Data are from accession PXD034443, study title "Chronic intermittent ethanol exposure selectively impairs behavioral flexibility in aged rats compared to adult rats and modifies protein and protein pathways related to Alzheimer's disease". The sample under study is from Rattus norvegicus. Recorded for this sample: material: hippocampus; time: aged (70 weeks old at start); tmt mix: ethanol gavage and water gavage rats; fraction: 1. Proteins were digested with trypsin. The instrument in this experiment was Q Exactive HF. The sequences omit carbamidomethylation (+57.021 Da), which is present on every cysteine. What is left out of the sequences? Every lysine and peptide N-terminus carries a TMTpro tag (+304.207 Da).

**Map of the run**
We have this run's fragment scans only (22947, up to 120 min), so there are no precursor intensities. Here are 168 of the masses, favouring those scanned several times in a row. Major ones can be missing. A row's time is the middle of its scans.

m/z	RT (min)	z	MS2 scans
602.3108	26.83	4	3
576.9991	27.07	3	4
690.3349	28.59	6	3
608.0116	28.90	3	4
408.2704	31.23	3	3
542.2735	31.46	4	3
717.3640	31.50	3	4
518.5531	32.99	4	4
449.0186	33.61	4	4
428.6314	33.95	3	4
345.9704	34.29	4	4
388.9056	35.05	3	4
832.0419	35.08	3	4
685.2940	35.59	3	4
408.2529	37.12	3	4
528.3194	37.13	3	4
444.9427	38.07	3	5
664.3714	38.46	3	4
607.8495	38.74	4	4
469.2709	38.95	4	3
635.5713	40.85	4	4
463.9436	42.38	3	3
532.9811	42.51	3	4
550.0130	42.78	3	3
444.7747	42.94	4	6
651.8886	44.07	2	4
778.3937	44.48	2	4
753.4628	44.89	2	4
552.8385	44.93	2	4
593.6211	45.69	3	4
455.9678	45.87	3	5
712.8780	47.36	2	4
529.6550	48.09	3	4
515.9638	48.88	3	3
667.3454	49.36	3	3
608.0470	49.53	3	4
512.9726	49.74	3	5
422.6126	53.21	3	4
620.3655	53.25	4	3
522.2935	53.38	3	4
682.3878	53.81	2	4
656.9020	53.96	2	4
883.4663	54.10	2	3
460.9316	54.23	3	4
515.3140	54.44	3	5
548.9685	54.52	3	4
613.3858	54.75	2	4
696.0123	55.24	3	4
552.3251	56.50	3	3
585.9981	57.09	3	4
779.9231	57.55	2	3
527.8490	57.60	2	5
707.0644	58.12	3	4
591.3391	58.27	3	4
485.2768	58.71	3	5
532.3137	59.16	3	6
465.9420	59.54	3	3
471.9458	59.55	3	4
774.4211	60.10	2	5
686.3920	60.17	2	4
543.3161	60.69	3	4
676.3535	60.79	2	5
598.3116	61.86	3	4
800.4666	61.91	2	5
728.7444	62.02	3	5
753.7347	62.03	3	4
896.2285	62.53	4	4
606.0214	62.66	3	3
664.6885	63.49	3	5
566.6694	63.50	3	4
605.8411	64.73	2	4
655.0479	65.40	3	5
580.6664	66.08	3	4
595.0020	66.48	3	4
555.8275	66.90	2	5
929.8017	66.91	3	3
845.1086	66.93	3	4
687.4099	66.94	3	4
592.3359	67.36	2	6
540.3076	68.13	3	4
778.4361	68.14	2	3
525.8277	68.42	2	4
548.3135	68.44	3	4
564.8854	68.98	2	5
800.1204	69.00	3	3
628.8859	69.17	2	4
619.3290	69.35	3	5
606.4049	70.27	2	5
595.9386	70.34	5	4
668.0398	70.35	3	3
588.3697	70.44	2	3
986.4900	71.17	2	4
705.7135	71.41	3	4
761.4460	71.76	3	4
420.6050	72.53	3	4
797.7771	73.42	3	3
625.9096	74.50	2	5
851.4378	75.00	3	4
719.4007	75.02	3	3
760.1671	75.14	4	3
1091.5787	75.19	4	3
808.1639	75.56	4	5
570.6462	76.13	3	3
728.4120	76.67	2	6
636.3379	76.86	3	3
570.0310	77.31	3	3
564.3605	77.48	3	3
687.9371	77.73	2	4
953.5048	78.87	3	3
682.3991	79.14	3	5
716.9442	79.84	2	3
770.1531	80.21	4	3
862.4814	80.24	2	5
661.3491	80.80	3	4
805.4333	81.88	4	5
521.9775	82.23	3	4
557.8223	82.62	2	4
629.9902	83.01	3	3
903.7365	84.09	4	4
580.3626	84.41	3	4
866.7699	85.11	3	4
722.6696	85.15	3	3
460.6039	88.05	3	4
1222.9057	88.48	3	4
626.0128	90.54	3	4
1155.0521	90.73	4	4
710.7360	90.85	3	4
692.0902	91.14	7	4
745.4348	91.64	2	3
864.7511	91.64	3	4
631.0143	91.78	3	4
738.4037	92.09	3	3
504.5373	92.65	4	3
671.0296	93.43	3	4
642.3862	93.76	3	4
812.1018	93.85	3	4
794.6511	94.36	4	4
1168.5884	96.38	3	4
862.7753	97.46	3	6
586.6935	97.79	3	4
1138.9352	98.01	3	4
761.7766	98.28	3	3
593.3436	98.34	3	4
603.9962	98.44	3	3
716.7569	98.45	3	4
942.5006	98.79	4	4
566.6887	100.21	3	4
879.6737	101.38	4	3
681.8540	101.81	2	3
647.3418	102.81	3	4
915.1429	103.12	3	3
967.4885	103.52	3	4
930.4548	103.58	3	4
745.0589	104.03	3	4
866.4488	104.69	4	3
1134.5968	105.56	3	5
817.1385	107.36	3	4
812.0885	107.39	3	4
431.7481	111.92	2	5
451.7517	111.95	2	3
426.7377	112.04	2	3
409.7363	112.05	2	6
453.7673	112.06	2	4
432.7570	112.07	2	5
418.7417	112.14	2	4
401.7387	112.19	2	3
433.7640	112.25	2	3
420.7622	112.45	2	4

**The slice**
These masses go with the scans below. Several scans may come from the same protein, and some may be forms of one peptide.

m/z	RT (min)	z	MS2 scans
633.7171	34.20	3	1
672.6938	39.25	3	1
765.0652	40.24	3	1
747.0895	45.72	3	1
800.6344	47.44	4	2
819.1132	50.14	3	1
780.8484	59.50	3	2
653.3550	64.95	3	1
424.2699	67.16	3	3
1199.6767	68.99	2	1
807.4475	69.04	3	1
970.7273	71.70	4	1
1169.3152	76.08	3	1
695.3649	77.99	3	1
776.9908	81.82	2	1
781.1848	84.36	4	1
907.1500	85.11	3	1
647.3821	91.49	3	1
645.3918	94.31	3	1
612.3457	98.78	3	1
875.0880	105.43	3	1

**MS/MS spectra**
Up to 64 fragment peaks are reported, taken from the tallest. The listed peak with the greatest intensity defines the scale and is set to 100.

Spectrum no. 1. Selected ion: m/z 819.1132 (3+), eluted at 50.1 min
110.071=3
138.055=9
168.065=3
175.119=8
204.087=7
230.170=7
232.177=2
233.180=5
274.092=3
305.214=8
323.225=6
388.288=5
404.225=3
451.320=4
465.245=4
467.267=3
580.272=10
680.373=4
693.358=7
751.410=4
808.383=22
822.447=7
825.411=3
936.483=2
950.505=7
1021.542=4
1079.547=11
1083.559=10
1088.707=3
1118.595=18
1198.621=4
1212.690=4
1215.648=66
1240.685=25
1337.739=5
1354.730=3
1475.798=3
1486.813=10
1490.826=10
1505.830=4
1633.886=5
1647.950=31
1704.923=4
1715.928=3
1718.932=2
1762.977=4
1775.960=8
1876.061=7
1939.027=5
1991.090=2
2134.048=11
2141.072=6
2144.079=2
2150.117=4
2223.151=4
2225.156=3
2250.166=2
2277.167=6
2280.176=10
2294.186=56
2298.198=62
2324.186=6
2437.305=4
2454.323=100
What it could be:
1. CDIDKPPAQAAYITQR | confident, 99%
Matched peaks: 175.119 [y1], 305.214 [whole tag], 404.225 [y3], 465.245 [b1], 580.272 [b2], 680.373 [y5], 693.358 [b3], 751.410 [y6], 808.383 [b4], 822.447 [y7], 950.505 [y8], 1021.542 [y9], 1118.595 [y10], 1198.621 [y11-NH3], 1212.690 [a5], 1215.648 [y11], 1240.685 [b5], 1337.739 [b6], 1505.830 [b8], 1633.886 [b9], 1647.950 [y12], 1704.923 [b10], 1762.977 [y13], 1775.960 [b11], 1876.061 [y14], 1939.027 [b12], 1991.090 [y15]

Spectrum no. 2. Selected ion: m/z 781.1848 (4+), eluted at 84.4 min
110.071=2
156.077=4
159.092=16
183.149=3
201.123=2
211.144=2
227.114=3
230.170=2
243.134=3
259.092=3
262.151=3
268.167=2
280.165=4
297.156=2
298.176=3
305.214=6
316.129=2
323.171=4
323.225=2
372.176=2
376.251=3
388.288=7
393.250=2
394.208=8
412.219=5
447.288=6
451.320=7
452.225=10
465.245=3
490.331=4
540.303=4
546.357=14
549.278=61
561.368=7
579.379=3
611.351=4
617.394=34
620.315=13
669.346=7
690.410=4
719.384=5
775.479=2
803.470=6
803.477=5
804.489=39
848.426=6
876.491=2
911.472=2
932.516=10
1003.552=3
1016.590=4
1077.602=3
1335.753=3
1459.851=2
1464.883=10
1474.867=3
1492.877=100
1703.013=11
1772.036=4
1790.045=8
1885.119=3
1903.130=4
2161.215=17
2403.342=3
What it could be:
1. AAVAWEAGKPLSIEEIEVAPPQAH | confident, 99%
Matched peaks: 110.071 [imm(H)], 156.077 [y1], 159.092 [imm(W)], 183.149 [int PL-CO], 201.123 [int LS], 211.144 [int PL], 227.114 [y2], 243.134 [int IE], 259.092 [int EE], 268.167 [int VAP], 280.165 [int PLS-H2O], 297.156 [int PQA], 298.176 [int PLS], 305.214 [whole tag], 316.129 [int WE], 323.171 [int PPQ], 372.176 [int IEE], 376.251 [b1], 394.208 [int APPQ], 447.288 [b2], 452.225 [y4], 490.331 [int GK], 540.303 [int PLSIE], 546.357 [b3], 549.278 [y5], 561.368 [int AGK], 617.394 [b4], 620.315 [y6], 669.346 [int PLSIEE], 690.410 [int EAGK], 719.384 [y7], 775.479 [a5], 803.477 [b5], 848.426 [y8], 932.516 [b6], 1003.552 [b7], 1016.590 [b14^2], 1335.753 [b20^2], 1464.883 [a9], 1474.867 [b9-H2O], 1492.877 [b9], 1703.013 [b11], 1772.036 [b12-H2O], 1790.045 [b12], 1885.119 [b13-H2O], 1903.130 [b13], 2161.215 [b15], 2403.342 [b17]

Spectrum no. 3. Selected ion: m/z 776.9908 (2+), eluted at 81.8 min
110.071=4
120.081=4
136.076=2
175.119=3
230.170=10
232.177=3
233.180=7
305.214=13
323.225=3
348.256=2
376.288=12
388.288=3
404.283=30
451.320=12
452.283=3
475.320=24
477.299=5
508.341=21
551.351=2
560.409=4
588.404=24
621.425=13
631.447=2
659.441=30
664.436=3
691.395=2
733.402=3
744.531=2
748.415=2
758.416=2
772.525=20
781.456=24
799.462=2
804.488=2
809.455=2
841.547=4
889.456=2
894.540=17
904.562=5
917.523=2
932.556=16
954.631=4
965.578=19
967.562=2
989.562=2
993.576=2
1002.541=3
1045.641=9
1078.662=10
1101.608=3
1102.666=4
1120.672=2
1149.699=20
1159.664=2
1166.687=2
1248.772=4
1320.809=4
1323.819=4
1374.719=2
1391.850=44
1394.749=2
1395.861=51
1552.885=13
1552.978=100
What it could be:
1. VALALCLGK | confident, 99%
Matched peaks: 305.214 [whole tag], 376.288 [a1], 404.283 [b1], 451.320 [y1], 475.320 [b2], 508.341 [y2], 560.409 [a3], 588.404 [b3], 621.425 [y3], 631.447 [a4], 659.441 [b4], 744.531 [a5], 772.525 [b5], 781.456 [y4], 894.540 [y5], 904.562 [a6], 932.556 [b6], 965.578 [y6], 1045.641 [b7], 1078.662 [y7], 1102.666 [b8], 1149.699 [y8], 1552.978 [precursor]

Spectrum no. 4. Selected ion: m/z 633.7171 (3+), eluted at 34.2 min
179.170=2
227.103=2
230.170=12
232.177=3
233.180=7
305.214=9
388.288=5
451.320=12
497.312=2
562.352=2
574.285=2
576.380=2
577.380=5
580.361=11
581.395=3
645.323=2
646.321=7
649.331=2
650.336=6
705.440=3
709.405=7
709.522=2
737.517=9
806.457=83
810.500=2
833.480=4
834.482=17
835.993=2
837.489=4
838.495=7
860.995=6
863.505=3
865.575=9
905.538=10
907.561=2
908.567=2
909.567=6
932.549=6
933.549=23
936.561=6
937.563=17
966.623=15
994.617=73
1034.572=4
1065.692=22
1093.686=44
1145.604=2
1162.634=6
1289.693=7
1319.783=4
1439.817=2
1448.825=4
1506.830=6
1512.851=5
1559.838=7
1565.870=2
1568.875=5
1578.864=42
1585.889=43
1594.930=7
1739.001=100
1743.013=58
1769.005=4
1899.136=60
What it could be:
1. KQEVPEEK | confident, 99%
Matched peaks: 305.214 [whole tag], 451.320 [y1], 562.352 [y2-H2O], 580.361 [y2], 709.405 [y3], 709.522 [a1], 737.517 [b1], 806.457 [y4], 865.575 [b2], 966.623 [a3], 994.617 [b3], 1034.572 [y6], 1065.692 [a4], 1093.686 [b4], 1145.604 [y7-NH3], 1162.634 [y7], 1319.783 [b6], 1448.825 [b7], 1899.136 [precursor]

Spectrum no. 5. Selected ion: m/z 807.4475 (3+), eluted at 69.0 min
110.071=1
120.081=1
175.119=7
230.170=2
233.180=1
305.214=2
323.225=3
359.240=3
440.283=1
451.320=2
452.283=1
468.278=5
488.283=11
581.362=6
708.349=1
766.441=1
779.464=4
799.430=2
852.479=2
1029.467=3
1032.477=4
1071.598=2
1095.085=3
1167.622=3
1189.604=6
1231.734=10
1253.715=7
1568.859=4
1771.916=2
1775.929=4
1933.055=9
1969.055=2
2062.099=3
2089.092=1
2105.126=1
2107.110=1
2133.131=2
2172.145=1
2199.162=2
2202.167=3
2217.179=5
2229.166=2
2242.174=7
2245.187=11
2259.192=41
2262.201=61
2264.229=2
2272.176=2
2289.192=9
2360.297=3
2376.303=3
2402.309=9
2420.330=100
What it could be:
1. FATVEVTDKPVDEALR plus a sodium ion in place of a proton (+21.982 Da), site not determined | probable, 90%
Matched peaks: 120.081 [imm(F)], 175.119 [y1], 305.214 [whole tag], 359.240 [y3], 452.283 [b1], 488.283 [y4], 799.430 [y7], 852.479 [b5], 1189.604 [b8], 1231.734 [y8], 1568.859 [y11], 1933.055 [b12], 1969.055 [y15], 2062.099 [b13], 2105.126 [a14], 2133.131 [b14], 2420.330 [precursor]

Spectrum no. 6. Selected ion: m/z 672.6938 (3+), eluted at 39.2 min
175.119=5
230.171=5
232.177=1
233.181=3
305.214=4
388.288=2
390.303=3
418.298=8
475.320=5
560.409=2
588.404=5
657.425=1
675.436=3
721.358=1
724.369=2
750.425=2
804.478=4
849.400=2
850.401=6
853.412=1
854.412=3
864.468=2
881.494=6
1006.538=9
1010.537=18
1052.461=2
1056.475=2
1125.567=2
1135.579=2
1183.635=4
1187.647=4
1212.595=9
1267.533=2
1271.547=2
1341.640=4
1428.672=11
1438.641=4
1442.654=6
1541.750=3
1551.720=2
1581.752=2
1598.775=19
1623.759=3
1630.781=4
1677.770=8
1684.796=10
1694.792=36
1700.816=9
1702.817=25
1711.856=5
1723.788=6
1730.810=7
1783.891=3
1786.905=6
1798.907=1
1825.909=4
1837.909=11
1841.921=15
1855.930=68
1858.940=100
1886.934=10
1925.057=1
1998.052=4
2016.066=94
What it could be:
1. LGLSESDENCKR | confident, 99%
Matched peaks: 175.119 [y1], 305.214 [whole tag], 390.303 [a1], 418.298 [b1], 475.320 [b2], 560.409 [a3], 588.404 [b3], 657.425 [b4-H2O], 675.436 [b4], 750.425 [y3-NH3], 804.478 [b5], 864.468 [y4-NH3], 881.494 [y4], 1006.538 [b7], 1010.537 [y5], 1125.567 [y6], 1135.579 [b8], 1212.595 [y7], 1341.640 [y8], 1428.672 [y9], 1541.750 [y10], 1581.752 [y11-NH3], 1598.775 [y11], 2016.066 [precursor]

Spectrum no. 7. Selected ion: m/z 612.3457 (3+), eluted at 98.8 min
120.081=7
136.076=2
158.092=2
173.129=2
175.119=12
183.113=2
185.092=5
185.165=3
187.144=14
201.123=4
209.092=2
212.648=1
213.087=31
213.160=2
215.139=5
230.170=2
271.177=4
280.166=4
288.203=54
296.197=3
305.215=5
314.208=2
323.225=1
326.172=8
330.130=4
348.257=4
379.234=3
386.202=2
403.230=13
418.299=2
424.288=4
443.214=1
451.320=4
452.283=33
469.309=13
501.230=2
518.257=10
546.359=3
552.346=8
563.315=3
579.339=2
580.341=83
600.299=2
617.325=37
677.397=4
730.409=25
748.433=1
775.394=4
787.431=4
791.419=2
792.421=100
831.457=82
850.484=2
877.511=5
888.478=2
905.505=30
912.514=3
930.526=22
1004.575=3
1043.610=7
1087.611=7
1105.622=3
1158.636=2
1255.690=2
What it could be:
1. FQPDLVTIVDDLR | confident, 99%
Matched peaks: 120.081 [imm(F)], 158.092 [y1-NH3], 173.129 [int VT-CO], 175.119 [y1], 183.113 [int VT-H2O], 185.092 [int PD-CO], 185.165 [int LV-CO], 187.144 [int TI-CO], 201.123 [int VT], 213.087 [int PD], 213.160 [int LV], 215.139 [int TI], 271.177 [y2-NH3], 288.203 [y2], 296.197 [int LVT-H2O], 305.215 [whole tag], 314.208 [int LVT], 326.172 [int PDL], 330.130 [int VDD], 386.202 [y3-NH3], 403.230 [y3], 424.288 [a1], 443.214 [int IVDD], 452.283 [b1], 501.230 [y4-NH3], 518.257 [y4], 552.346 [a2], 563.315 [b2-NH3], 580.341 [b2], 600.299 [y5-NH3], 617.325 [y5], 677.397 [b3], 730.409 [y6], 775.394 [b4-NH3], 792.421 [b4], 831.457 [y7], 877.511 [a5], 888.478 [b5-NH3], 905.505 [b5], 912.514 [y8-H2O], 930.526 [y8], 1004.575 [b6], 1043.610 [y9], 1087.611 [b7-H2O], 1105.622 [b7], 1158.636 [y10], 1255.690 [y11]

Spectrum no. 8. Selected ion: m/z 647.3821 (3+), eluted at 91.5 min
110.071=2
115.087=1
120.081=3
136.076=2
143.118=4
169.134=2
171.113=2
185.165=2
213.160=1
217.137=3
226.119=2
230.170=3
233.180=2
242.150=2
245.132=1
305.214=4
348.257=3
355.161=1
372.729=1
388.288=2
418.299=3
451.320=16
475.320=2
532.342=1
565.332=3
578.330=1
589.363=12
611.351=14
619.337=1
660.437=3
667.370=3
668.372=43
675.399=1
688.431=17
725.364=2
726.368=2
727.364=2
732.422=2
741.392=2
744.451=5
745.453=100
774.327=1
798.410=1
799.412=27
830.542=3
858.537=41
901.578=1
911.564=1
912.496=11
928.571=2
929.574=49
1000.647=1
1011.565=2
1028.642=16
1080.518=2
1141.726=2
What it could be:
1. GLGGVGLAVIMGCK | confident, 99%
Matched peaks: 143.118 [int LG-CO], 171.113 [int LG], 185.165 [int VI-CO], 213.160 [int VI], 217.137 [int IM-CO], 242.150 [int GLA], 245.132 [int IM], 305.214 [whole tag], 451.320 [y1], 475.320 [b2], 532.342 [b3], 589.363 [b4], 611.351 [y2], 660.437 [a5], 668.372 [y3], 688.431 [b5], 745.453 [b6], 799.412 [y4], 830.542 [a7], 858.537 [b7], 901.578 [a8], 911.564 [b8-H2O], 912.496 [y5], 929.574 [b8], 1000.647 [a9], 1011.565 [y6], 1028.642 [b9], 1141.726 [b10]

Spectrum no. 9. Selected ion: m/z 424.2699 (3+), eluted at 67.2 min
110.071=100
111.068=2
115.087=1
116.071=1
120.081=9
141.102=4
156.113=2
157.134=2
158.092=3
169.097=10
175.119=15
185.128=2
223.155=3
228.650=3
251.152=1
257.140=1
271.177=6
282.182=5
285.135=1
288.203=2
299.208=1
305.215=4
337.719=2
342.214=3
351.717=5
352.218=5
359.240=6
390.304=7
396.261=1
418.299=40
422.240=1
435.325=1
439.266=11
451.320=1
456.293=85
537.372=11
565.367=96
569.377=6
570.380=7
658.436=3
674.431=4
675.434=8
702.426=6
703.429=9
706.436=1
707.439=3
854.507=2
What it could be:
1. LFHIPAIR | confident, 99%
Matched peaks: 110.071 [imm(H)], 120.081 [imm(F)], 141.102 [int PA-CO], 157.134 [int AI-CO], 158.092 [y1-NH3], 169.097 [int PA], 175.119 [y1], 185.128 [int AI], 223.155 [int HI-CO], 228.650 [y4^2], 251.152 [int HI], 257.140 [int FH-CO], 271.177 [y2-NH3], 282.182 [int IPA], 285.135 [int FH], 288.203 [y2], 305.215 [whole tag], 342.214 [y3-NH3], 351.717 [b3^2], 359.240 [y3], 390.304 [a1], 418.299 [b1], 439.266 [y4-NH3], 456.293 [y4], 537.372 [a2], 565.367 [b2], 569.377 [y5], 674.431 [a3], 702.426 [b3], 706.436 [y6]

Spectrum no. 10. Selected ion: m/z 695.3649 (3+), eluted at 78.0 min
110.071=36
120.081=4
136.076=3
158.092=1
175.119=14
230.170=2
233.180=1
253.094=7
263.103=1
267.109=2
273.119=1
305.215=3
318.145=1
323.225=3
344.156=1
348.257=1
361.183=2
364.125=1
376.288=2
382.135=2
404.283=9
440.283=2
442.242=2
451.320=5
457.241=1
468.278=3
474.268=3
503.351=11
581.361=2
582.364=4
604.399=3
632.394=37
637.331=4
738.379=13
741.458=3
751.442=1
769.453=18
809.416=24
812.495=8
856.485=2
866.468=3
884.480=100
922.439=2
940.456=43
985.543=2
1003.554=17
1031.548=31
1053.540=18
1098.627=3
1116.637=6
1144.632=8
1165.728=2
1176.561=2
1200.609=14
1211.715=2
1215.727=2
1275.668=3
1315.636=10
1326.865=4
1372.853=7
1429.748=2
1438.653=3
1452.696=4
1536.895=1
What it could be:
1. VVEHDFIMATYLADR | confident, 99%
Matched peaks: 110.071 [imm(H)], 120.081 [imm(F)], 136.076 [imm(Y)], 158.092 [y1-NH3], 175.119 [y1], 253.094 [int HD], 263.103 [int DF], 267.109 [int EH], 273.119 [y2-NH3], 305.215 [whole tag], 344.156 [y3-NH3], 361.183 [y3], 364.125 [int EHD-H2O], 376.288 [a1], 382.135 [int EHD], 404.283 [b1], 457.241 [y4-NH3], 474.268 [y4], 503.351 [b2], 604.399 [a3], 632.394 [b3], 637.331 [y5], 738.379 [y6], 741.458 [a4], 751.442 [b4-H2O], 769.453 [b4], 809.416 [y7], 856.485 [a5], 866.468 [b5-H2O], 884.480 [b5], 922.439 [y8-H2O], 940.456 [y8], 1003.554 [a6], 1031.548 [b6], 1053.540 [y9], 1116.637 [a7], 1144.632 [b7], 1200.609 [y10], 1275.668 [b8], 1315.636 [y11], 1429.748 [b10-H2O], 1452.696 [y12]

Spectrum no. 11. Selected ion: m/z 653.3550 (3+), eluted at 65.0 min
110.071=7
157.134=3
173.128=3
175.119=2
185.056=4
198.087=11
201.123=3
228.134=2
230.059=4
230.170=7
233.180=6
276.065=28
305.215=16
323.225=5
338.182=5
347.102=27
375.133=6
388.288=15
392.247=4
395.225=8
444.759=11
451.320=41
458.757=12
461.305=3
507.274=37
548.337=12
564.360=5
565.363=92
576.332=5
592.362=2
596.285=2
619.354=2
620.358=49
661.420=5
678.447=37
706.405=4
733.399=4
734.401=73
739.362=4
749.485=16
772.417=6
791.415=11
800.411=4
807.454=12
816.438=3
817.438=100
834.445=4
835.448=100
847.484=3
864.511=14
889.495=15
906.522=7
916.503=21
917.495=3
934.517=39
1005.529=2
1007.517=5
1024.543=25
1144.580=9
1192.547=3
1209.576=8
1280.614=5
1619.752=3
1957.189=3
What it could be:
1. SDLNTVCDALNK | confident, 99%
Matched peaks: 173.128 [int TV-CO], 201.123 [int TV], 228.134 [int LN], 276.065 [int CD], 305.215 [whole tag], 347.102 [int CDA], 375.133 [int VCD], 392.247 [b1], 451.320 [y1], 507.274 [b2], 548.337 [y2-NH3], 565.363 [y2], 592.362 [a3], 620.358 [b3], 661.420 [y3-NH3], 678.447 [y3], 706.405 [a4], 734.401 [b4], 749.485 [y4], 807.454 [a5], 817.438 [b5-H2O], 835.448 [b5], 847.484 [y5-NH3], 864.511 [y5], 906.522 [a6], 916.503 [b6-H2O], 917.495 [b6-NH3], 934.517 [b6], 1007.517 [y6-NH3], 1024.543 [y6], 1192.547 [b8-NH3], 1209.576 [b8], 1280.614 [b9]

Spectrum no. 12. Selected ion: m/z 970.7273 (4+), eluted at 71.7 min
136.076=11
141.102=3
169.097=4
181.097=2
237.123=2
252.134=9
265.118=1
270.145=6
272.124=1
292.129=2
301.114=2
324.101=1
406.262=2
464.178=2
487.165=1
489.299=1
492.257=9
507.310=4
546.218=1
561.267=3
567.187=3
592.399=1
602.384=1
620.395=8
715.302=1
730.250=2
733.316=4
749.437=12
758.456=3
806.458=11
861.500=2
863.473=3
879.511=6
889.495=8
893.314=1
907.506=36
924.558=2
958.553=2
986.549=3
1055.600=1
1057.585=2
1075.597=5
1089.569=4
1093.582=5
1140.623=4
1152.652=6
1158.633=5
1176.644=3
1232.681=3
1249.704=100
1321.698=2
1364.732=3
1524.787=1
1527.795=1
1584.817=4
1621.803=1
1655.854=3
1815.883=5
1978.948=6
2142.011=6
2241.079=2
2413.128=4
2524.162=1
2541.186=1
What it could be:
1. TTLEGTPATYQGDVYYCAGYDPPMKPYGR | confident, 99%
Matched peaks: 136.076 [imm(Y)], 141.102 [int PA-CO], 169.097 [int PA], 237.123 [int TY-CO], 252.134 [int TPA-H2O], 265.118 [int TY], 270.145 [int TPA], 272.124 [int GDV], 292.129 [int YQ], 301.114 [int QGD], 324.101 [int YC], 406.262 [b1], 464.178 [int YQGD], 487.165 [int YYC], 489.299 [b2-H2O], 492.257 [y4], 507.310 [b2], 561.267 [int PATYQ], 592.399 [a3], 602.384 [b3-H2O], 620.395 [b3], 749.437 [b4], 758.456 [int PPMK], 806.458 [b5], 879.511 [a6], 889.495 [b6-H2O], 907.506 [b6], 924.558 [y5], 986.549 [b7-H2O], 1055.600 [y6], 1057.585 [b8-H2O], 1075.597 [b8], 1152.652 [y7], 1158.633 [b9-H2O], 1176.644 [b9], 1232.681 [y8-NH3], 1249.704 [y8], 1321.698 [b10-H2O], 1364.732 [y9], 1524.787 [b12], 1527.795 [y10], 1584.817 [y11], 1621.803 [b13-H2O], 1655.854 [y12], 1815.883 [y13], 1978.948 [y14], 2142.011 [y15], 2241.079 [y16], 2413.128 [y18], 2524.162 [y19-NH3], 2541.186 [y19]

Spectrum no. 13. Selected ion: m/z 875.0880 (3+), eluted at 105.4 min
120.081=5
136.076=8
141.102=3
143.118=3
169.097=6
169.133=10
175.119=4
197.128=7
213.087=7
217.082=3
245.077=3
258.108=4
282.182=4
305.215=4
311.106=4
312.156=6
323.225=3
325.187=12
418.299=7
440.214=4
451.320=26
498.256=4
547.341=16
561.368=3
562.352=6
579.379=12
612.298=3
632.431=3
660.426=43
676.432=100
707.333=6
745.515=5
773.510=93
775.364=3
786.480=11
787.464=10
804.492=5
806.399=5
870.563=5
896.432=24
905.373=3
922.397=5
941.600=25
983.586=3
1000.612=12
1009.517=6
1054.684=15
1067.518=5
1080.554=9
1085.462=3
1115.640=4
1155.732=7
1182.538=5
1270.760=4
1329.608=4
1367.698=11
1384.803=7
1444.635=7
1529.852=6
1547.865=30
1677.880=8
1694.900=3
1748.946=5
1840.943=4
What it could be:
1. YSEPDLAVDFDNFVCCLVR | probable, 90%
Matched peaks: 120.081 [imm(F)], 136.076 [imm(Y)], 175.119 [y1], 305.215 [whole tag], 707.333 [y5], 806.399 [y6], 896.432 [b5], 1009.517 [b6], 1067.518 [y8], 1080.554 [b7], 1182.538 [y9], 1329.608 [y10], 1444.635 [y11]

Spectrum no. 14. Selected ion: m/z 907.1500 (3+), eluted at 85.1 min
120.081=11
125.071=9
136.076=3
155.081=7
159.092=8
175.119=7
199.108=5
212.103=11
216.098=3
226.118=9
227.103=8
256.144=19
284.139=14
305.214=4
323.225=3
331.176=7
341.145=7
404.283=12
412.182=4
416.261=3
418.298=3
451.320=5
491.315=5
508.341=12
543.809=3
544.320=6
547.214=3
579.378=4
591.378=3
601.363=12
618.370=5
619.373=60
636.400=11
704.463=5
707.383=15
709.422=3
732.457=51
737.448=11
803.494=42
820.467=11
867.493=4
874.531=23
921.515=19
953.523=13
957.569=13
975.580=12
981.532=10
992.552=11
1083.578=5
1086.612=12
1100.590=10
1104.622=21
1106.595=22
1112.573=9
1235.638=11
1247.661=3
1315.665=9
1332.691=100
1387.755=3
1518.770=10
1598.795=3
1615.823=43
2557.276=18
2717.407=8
What it could be:
1. VSQIAATEPWPENATLYQQLR | confident, 99%
Matched peaks: 136.076 [imm(Y)], 159.092 [imm(W)], 175.119 [y1], 199.108 [int EP-CO], 216.098 [int SQ], 227.103 [int EP], 256.144 [int PW-CO], 284.139 [int PW], 305.214 [whole tag], 341.145 [int PEN], 404.283 [b1], 412.182 [int PENA], 416.261 [y3], 491.315 [b2], 544.320 [y4], 591.378 [a3], 601.363 [b3-H2O], 619.373 [b3], 704.463 [a4], 707.383 [y5], 732.457 [b4], 803.494 [b5], 820.467 [y6], 874.531 [b6], 921.515 [y7], 957.569 [b7-H2O], 975.580 [b7], 992.552 [y8], 1086.612 [b8-H2O], 1104.622 [b8], 1106.595 [y9], 1235.638 [y10], 1315.665 [y11-NH3], 1332.691 [y11], 1387.755 [b10], 1518.770 [y12], 1598.795 [y13-NH3], 1615.823 [y13]

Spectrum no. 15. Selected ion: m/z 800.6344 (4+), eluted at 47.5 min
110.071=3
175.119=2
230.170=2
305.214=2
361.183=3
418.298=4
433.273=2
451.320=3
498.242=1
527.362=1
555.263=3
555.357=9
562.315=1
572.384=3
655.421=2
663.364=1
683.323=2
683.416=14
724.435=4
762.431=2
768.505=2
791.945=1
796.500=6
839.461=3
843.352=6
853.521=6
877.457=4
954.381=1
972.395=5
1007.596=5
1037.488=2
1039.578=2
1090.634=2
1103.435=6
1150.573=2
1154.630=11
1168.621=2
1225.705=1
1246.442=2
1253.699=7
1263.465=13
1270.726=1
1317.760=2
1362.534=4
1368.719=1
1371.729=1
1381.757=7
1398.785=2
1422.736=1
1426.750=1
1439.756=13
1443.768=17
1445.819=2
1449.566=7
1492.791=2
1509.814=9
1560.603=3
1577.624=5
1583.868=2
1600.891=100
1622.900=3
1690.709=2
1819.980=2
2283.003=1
What it could be:
1. IHQIGPGM[Oxidation]VQQIQSVCMECQGHGER | confident, 99%
Matched peaks: 110.071 [imm(H)], 175.119 [y1], 305.214 [whole tag], 361.183 [y3], 418.298 [b1], 498.242 [y4], 527.362 [a2], 555.263 [y5], 555.357 [b2], 655.421 [a3], 683.323 [y6], 683.416 [b3], 768.505 [a4], 796.500 [b4], 843.352 [y7], 853.521 [b5], 954.381 [y8-H2O], 972.395 [y8], 1007.596 [b7], 1090.634 [b8-CH4SO], 1103.435 [y9], 1154.630 [b8], 1225.705 [a9], 1246.442 [y10-NH3], 1253.699 [b9], 1263.465 [y10], 1317.760 [b10-CH4SO], 1362.534 [y11], 1381.757 [b10], 1445.819 [b11-CH4SO], 1449.566 [y12], 1492.791 [b11-NH3], 1509.814 [b11], 1560.603 [y13-NH3], 1577.624 [y13], 1622.900 [b12], 1690.709 [y14], 1819.980 [b14-H2O], 2283.003 [y20-CH4SO]

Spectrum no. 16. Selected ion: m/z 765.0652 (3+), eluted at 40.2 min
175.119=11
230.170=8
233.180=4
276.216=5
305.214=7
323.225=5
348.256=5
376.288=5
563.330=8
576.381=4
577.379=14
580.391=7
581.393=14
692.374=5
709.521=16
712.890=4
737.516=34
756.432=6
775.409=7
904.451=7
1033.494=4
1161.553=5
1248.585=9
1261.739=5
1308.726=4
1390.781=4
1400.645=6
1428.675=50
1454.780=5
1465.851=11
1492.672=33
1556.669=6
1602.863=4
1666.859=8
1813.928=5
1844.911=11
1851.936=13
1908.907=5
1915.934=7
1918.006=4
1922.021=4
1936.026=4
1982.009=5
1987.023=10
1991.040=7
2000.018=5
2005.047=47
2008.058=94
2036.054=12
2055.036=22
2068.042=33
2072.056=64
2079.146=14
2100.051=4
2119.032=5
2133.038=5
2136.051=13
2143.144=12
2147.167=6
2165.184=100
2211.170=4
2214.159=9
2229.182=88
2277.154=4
What it could be:
1. KPM[Oxidation]SQEEM[Oxidation]EFIQR | probable, 90%
Matched peaks: 175.119 [y1], 305.214 [whole tag], 563.330 [y4], 692.374 [y5], 709.521 [a1], 737.516 [b1], 775.409 [y6-CH4SO], 904.451 [y7-CH4SO], 1033.494 [y8-CH4SO], 1161.553 [y9-CH4SO], 1248.585 [y10-CH4SO], 1261.739 [b6-CH4SO], 1390.781 [b7-CH4SO], 1454.780 [b7], 1492.672 [y12-CH4SO], 1556.669 [y12], 1666.859 [b9-CH4SO], 1813.928 [b10-CH4SO]

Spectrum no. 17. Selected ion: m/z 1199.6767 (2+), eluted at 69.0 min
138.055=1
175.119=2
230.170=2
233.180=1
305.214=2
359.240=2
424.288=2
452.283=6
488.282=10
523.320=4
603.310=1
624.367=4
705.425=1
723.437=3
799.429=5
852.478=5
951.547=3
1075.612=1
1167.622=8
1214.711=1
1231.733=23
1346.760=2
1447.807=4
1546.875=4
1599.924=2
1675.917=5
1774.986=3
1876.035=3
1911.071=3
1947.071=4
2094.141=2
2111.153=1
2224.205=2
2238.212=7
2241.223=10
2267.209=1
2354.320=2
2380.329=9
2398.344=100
Relative to scan 5, the neutral mass is about 21.98 Da lighter. Shared peaks include that scan's b1, b5, y1, y3, y4, y7 and y8. Shifted by that mass: scan 5's b8 to 1167.622, b12 to 1911.071, b14 to 2111.153, y11 to 1546.875, y15 to 1947.071.
What it could be:
1. FATVEVTDKPVDEALR | confident, 99%
Matched peaks: 175.119 [y1], 305.214 [whole tag], 359.240 [y3], 424.288 [a1], 452.283 [b1], 488.282 [y4], 523.320 [b2], 603.310 [y5], 624.367 [b3], 705.425 [b4-H2O], 723.437 [b4], 799.429 [y7], 852.478 [b5], 951.547 [b6], 1167.622 [b8], 1214.711 [y8-NH3], 1231.733 [y8], 1346.760 [y9], 1447.807 [y10], 1546.875 [y11], 1599.924 [b9], 1675.917 [y12], 1774.986 [y13], 1876.035 [y14], 1911.071 [b12], 1947.071 [y15], 2094.141 [b14-NH3], 2111.153 [b14], 2398.344 [precursor]

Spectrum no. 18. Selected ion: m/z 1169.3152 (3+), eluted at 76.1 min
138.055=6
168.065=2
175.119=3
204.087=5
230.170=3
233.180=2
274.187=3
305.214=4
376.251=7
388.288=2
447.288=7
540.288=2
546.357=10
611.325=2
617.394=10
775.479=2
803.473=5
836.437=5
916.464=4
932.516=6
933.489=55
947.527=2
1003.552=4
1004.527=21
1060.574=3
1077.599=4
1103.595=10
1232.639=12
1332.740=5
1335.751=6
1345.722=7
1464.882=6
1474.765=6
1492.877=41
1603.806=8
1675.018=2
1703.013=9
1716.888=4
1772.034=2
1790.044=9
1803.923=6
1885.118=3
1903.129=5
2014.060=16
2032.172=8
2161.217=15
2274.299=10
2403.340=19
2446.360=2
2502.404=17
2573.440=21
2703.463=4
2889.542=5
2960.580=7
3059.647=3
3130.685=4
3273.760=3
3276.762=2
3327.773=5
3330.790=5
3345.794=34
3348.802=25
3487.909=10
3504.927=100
Compared with scan 2, the neutral mass is about 384.21 Da heavier. Recurring here: scan 2's b7, b9, b11, b12, b13, b15, b17 and b20^2. Shifted by that mass: scan 2's y1 to 540.288 (y4 here), y2 to 611.325 (y5 here), y4 to 836.437 (y7 here), y5 to 933.489 (y8 here), y6 to 1004.527 (y9 here).
What it could be:
1. AAVAWEAGKPLSIEEIEVAPPQAHEVR | confident, 99%
Matched peaks: 175.119 [y1], 274.187 [y2], 305.214 [whole tag], 376.251 [b1], 447.288 [b2], 540.288 [y4], 546.357 [b3], 611.325 [y5], 617.394 [b4], 775.479 [a5], 803.473 [b5], 836.437 [y7], 916.464 [y8-NH3], 932.516 [b6], 933.489 [y8], 1003.552 [b7], 1004.527 [y9], 1060.574 [b8], 1103.595 [y10], 1232.639 [y11], 1335.751 [b20^2], 1345.722 [y12], 1464.882 [a9], 1474.765 [y13], 1492.877 [b9], 1603.806 [y14], 1675.018 [a11], 1703.013 [b11], 1716.888 [y15], 1772.034 [b12-H2O], 1790.044 [b12], 1803.923 [y16], 1885.118 [b13-H2O], 1903.129 [b13], 2014.060 [y18], 2032.172 [b14], 2161.217 [b15], 2274.299 [b16], 2403.340 [b17], 2446.360 [y19], 2502.404 [b18], 2573.440 [b19], 2703.463 [y22], 2889.542 [y23], 2960.580 [y24], 3059.647 [y25], 3130.685 [y26]

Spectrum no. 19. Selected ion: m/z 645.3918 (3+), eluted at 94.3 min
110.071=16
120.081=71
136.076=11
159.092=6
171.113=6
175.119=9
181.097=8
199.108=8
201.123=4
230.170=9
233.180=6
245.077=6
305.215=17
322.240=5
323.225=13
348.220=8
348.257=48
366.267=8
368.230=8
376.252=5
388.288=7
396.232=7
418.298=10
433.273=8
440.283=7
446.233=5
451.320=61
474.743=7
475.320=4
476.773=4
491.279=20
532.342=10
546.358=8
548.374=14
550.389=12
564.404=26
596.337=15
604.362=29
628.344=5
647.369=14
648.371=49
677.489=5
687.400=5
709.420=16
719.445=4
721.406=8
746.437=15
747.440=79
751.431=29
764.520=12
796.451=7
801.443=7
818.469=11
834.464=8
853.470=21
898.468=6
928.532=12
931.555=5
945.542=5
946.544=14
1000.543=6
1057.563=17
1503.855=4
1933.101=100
What it could be:
1. YGAISGFGLSLIK | confident, 99%
Matched peaks: 120.081 [imm(F)], 136.076 [imm(Y)], 305.215 [whole tag], 440.283 [a1], 451.320 [y1], 532.342 [y7-H2O^2], 564.404 [y2], 596.337 [b3], 677.489 [y3], 709.420 [b4], 764.520 [y4], 796.451 [b5], 853.470 [b6], 1000.543 [b7], 1057.563 [b8]

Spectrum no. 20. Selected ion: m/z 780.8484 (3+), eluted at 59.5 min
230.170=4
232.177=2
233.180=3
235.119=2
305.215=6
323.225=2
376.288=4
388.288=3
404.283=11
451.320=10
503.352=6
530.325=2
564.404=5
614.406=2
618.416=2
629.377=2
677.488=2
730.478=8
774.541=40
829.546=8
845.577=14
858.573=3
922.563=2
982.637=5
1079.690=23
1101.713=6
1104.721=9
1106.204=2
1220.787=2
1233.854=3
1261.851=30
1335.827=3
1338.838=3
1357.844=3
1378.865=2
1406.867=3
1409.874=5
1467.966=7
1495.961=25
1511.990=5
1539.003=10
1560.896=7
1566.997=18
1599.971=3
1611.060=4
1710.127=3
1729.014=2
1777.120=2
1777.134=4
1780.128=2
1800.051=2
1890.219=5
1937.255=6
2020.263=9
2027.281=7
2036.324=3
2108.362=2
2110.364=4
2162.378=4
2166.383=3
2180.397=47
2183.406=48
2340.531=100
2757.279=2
What it could be:
1. VVQVVKPHAPLIK | confident, 99%
Matched peaks: 235.119 [int PH], 305.215 [whole tag], 376.288 [a1], 404.283 [b1], 451.320 [y1], 503.352 [b2], 564.404 [y2], 629.377 [int PHAPLI], 677.488 [y3], 730.478 [b4], 774.541 [y4], 829.546 [b5], 845.577 [y5], 982.637 [y6], 1079.690 [y7], 1233.854 [a6], 1261.851 [b6], 1467.966 [a8], 1495.961 [b8], 1511.990 [y8], 1539.003 [a9], 1566.997 [b9], 1611.060 [y9], 1710.127 [y10], 1777.134 [b11], 1890.219 [b12], 1937.255 [y12], 2340.531 [precursor]

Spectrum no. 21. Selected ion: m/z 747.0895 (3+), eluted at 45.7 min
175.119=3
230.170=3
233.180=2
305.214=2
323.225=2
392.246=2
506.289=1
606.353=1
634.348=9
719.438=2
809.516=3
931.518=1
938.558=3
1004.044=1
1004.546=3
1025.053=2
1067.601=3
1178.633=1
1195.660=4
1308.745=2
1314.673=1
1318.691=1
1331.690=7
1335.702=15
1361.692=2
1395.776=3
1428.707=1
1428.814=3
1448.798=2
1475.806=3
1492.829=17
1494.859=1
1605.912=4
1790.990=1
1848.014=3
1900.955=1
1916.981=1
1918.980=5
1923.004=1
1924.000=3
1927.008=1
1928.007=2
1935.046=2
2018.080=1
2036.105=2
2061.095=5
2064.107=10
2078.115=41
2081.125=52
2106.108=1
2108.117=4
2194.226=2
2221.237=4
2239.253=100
What it could be:
1. SGGQLPSLQEETTKR | confident, 99%
Matched peaks: 175.119 [y1], 305.214 [whole tag], 392.246 [b1], 506.289 [b3], 606.353 [a4], 634.348 [b4], 809.516 [y4], 931.518 [b7], 938.558 [y5], 1067.601 [y6], 1178.633 [y7-NH3], 1195.660 [y7], 1308.745 [y8], 1395.776 [y9], 1475.806 [y10-NH3], 1492.829 [y10], 1605.912 [y11], 1790.990 [y13], 1848.014 [y14], 2239.253 [precursor]

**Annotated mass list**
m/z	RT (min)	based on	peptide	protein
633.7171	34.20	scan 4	KQEVPEEK	Hectd4
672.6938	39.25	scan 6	LGLSESDENCKR	Usp24
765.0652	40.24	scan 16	KPM[Oxidation]SQEEM[Oxidation]EFIQR	28S ribosomal protein S36, mitochondrial (A0A8I6A554)
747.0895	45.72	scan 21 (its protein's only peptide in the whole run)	SGGQLPSLQEETTKR	Fam171a1 (rests on one peptide)
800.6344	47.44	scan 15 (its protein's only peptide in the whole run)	IHQIGPGM[Oxidation]VQQIQSVCMECQGHGER	Dnaja1 (rests on one peptide)
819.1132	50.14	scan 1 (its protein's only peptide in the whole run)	CDIDKPPAQAAYITQR	Unc79 (rests on one peptide)
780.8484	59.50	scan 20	VVQVVKPHAPLIK	28S ribosomal protein S36, mitochondrial (A0A8I6A554)
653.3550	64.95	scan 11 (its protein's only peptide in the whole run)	SDLNTVCDALNK	Tph2 (rests on one peptide)
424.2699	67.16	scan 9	LFHIPAIR	Hectd4
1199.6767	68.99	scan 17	FATVEVTDKPVDEALR	Hebp1
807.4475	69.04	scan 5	FATVEVTDKPVDEALR with a sodium ion in place of a proton (+21.982 Da) (unlocalised)	Hebp1
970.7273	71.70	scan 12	TTLEGTPATYQGDVYYCAGYDPPMKPYGR	Hebp1
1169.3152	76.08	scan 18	AAVAWEAGKPLSIEEIEVAPPQAHEVR	Adh5
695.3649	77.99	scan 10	VVEHDFIMATYLADR	Abce1
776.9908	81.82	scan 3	VALALCLGK	Abce1
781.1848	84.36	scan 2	AAVAWEAGKPLSIEEIEVAPPQAH	Adh5
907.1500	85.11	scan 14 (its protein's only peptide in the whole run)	VSQIAATEPWPENATLYQQLR	Mtx2 (rests on one peptide)
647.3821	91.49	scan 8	GLGGVGLAVIMGCK	Adh5
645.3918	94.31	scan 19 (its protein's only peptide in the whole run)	YGAISGFGLSLIK	Ndfip1 (rests on one peptide)
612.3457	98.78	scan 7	FQPDLVTIVDDLR	Usp24
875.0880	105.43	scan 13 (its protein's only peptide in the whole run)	YSEPDLAVDFDNFVCCLVR	Capn1 (rests on one peptide)

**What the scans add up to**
- Scans 2, 8 and 18: 3 peptides of Alcohol dehydrogenase class-3 (Adh5, P12711). These scans cover residues 10-36 and 199-212 of its 374 residues.
- Scans 3 and 10: 2 peptides of ATP-binding cassette sub-family E member 1 (Abce1, A6IYH8). These scans cover residues 470-478 and 517-531 of its 599 residues.
- Scans 4 and 9: 2 peptides of HECT domain E3 ubiquitin protein ligase 4 (Hectd4, A0A8I5ZZM0). These scans cover residues 2978-2985 and 3910-3917 of its 4506 residues.
- Scans 5, 12 and 17: 2 peptides of Heme-binding protein 1 (Hebp1, A0A9K3Y6Z3). These scans cover residues 41-56 and 153-181 of its 190 residues.
- Scans 6 and 7: 2 peptides of ubiquitinyl hydrolase 1 (Usp24, A0A8I6A2B7). These scans cover residues 160-171 and 372-384 of its 2637 residues.
- Scans 16 and 20: 2 peptides of 28S ribosomal protein S36, mitochondrial (AC132020.1, A0A8I6A554). These scans cover residues 11-23 and 86-98 of its 102 residues.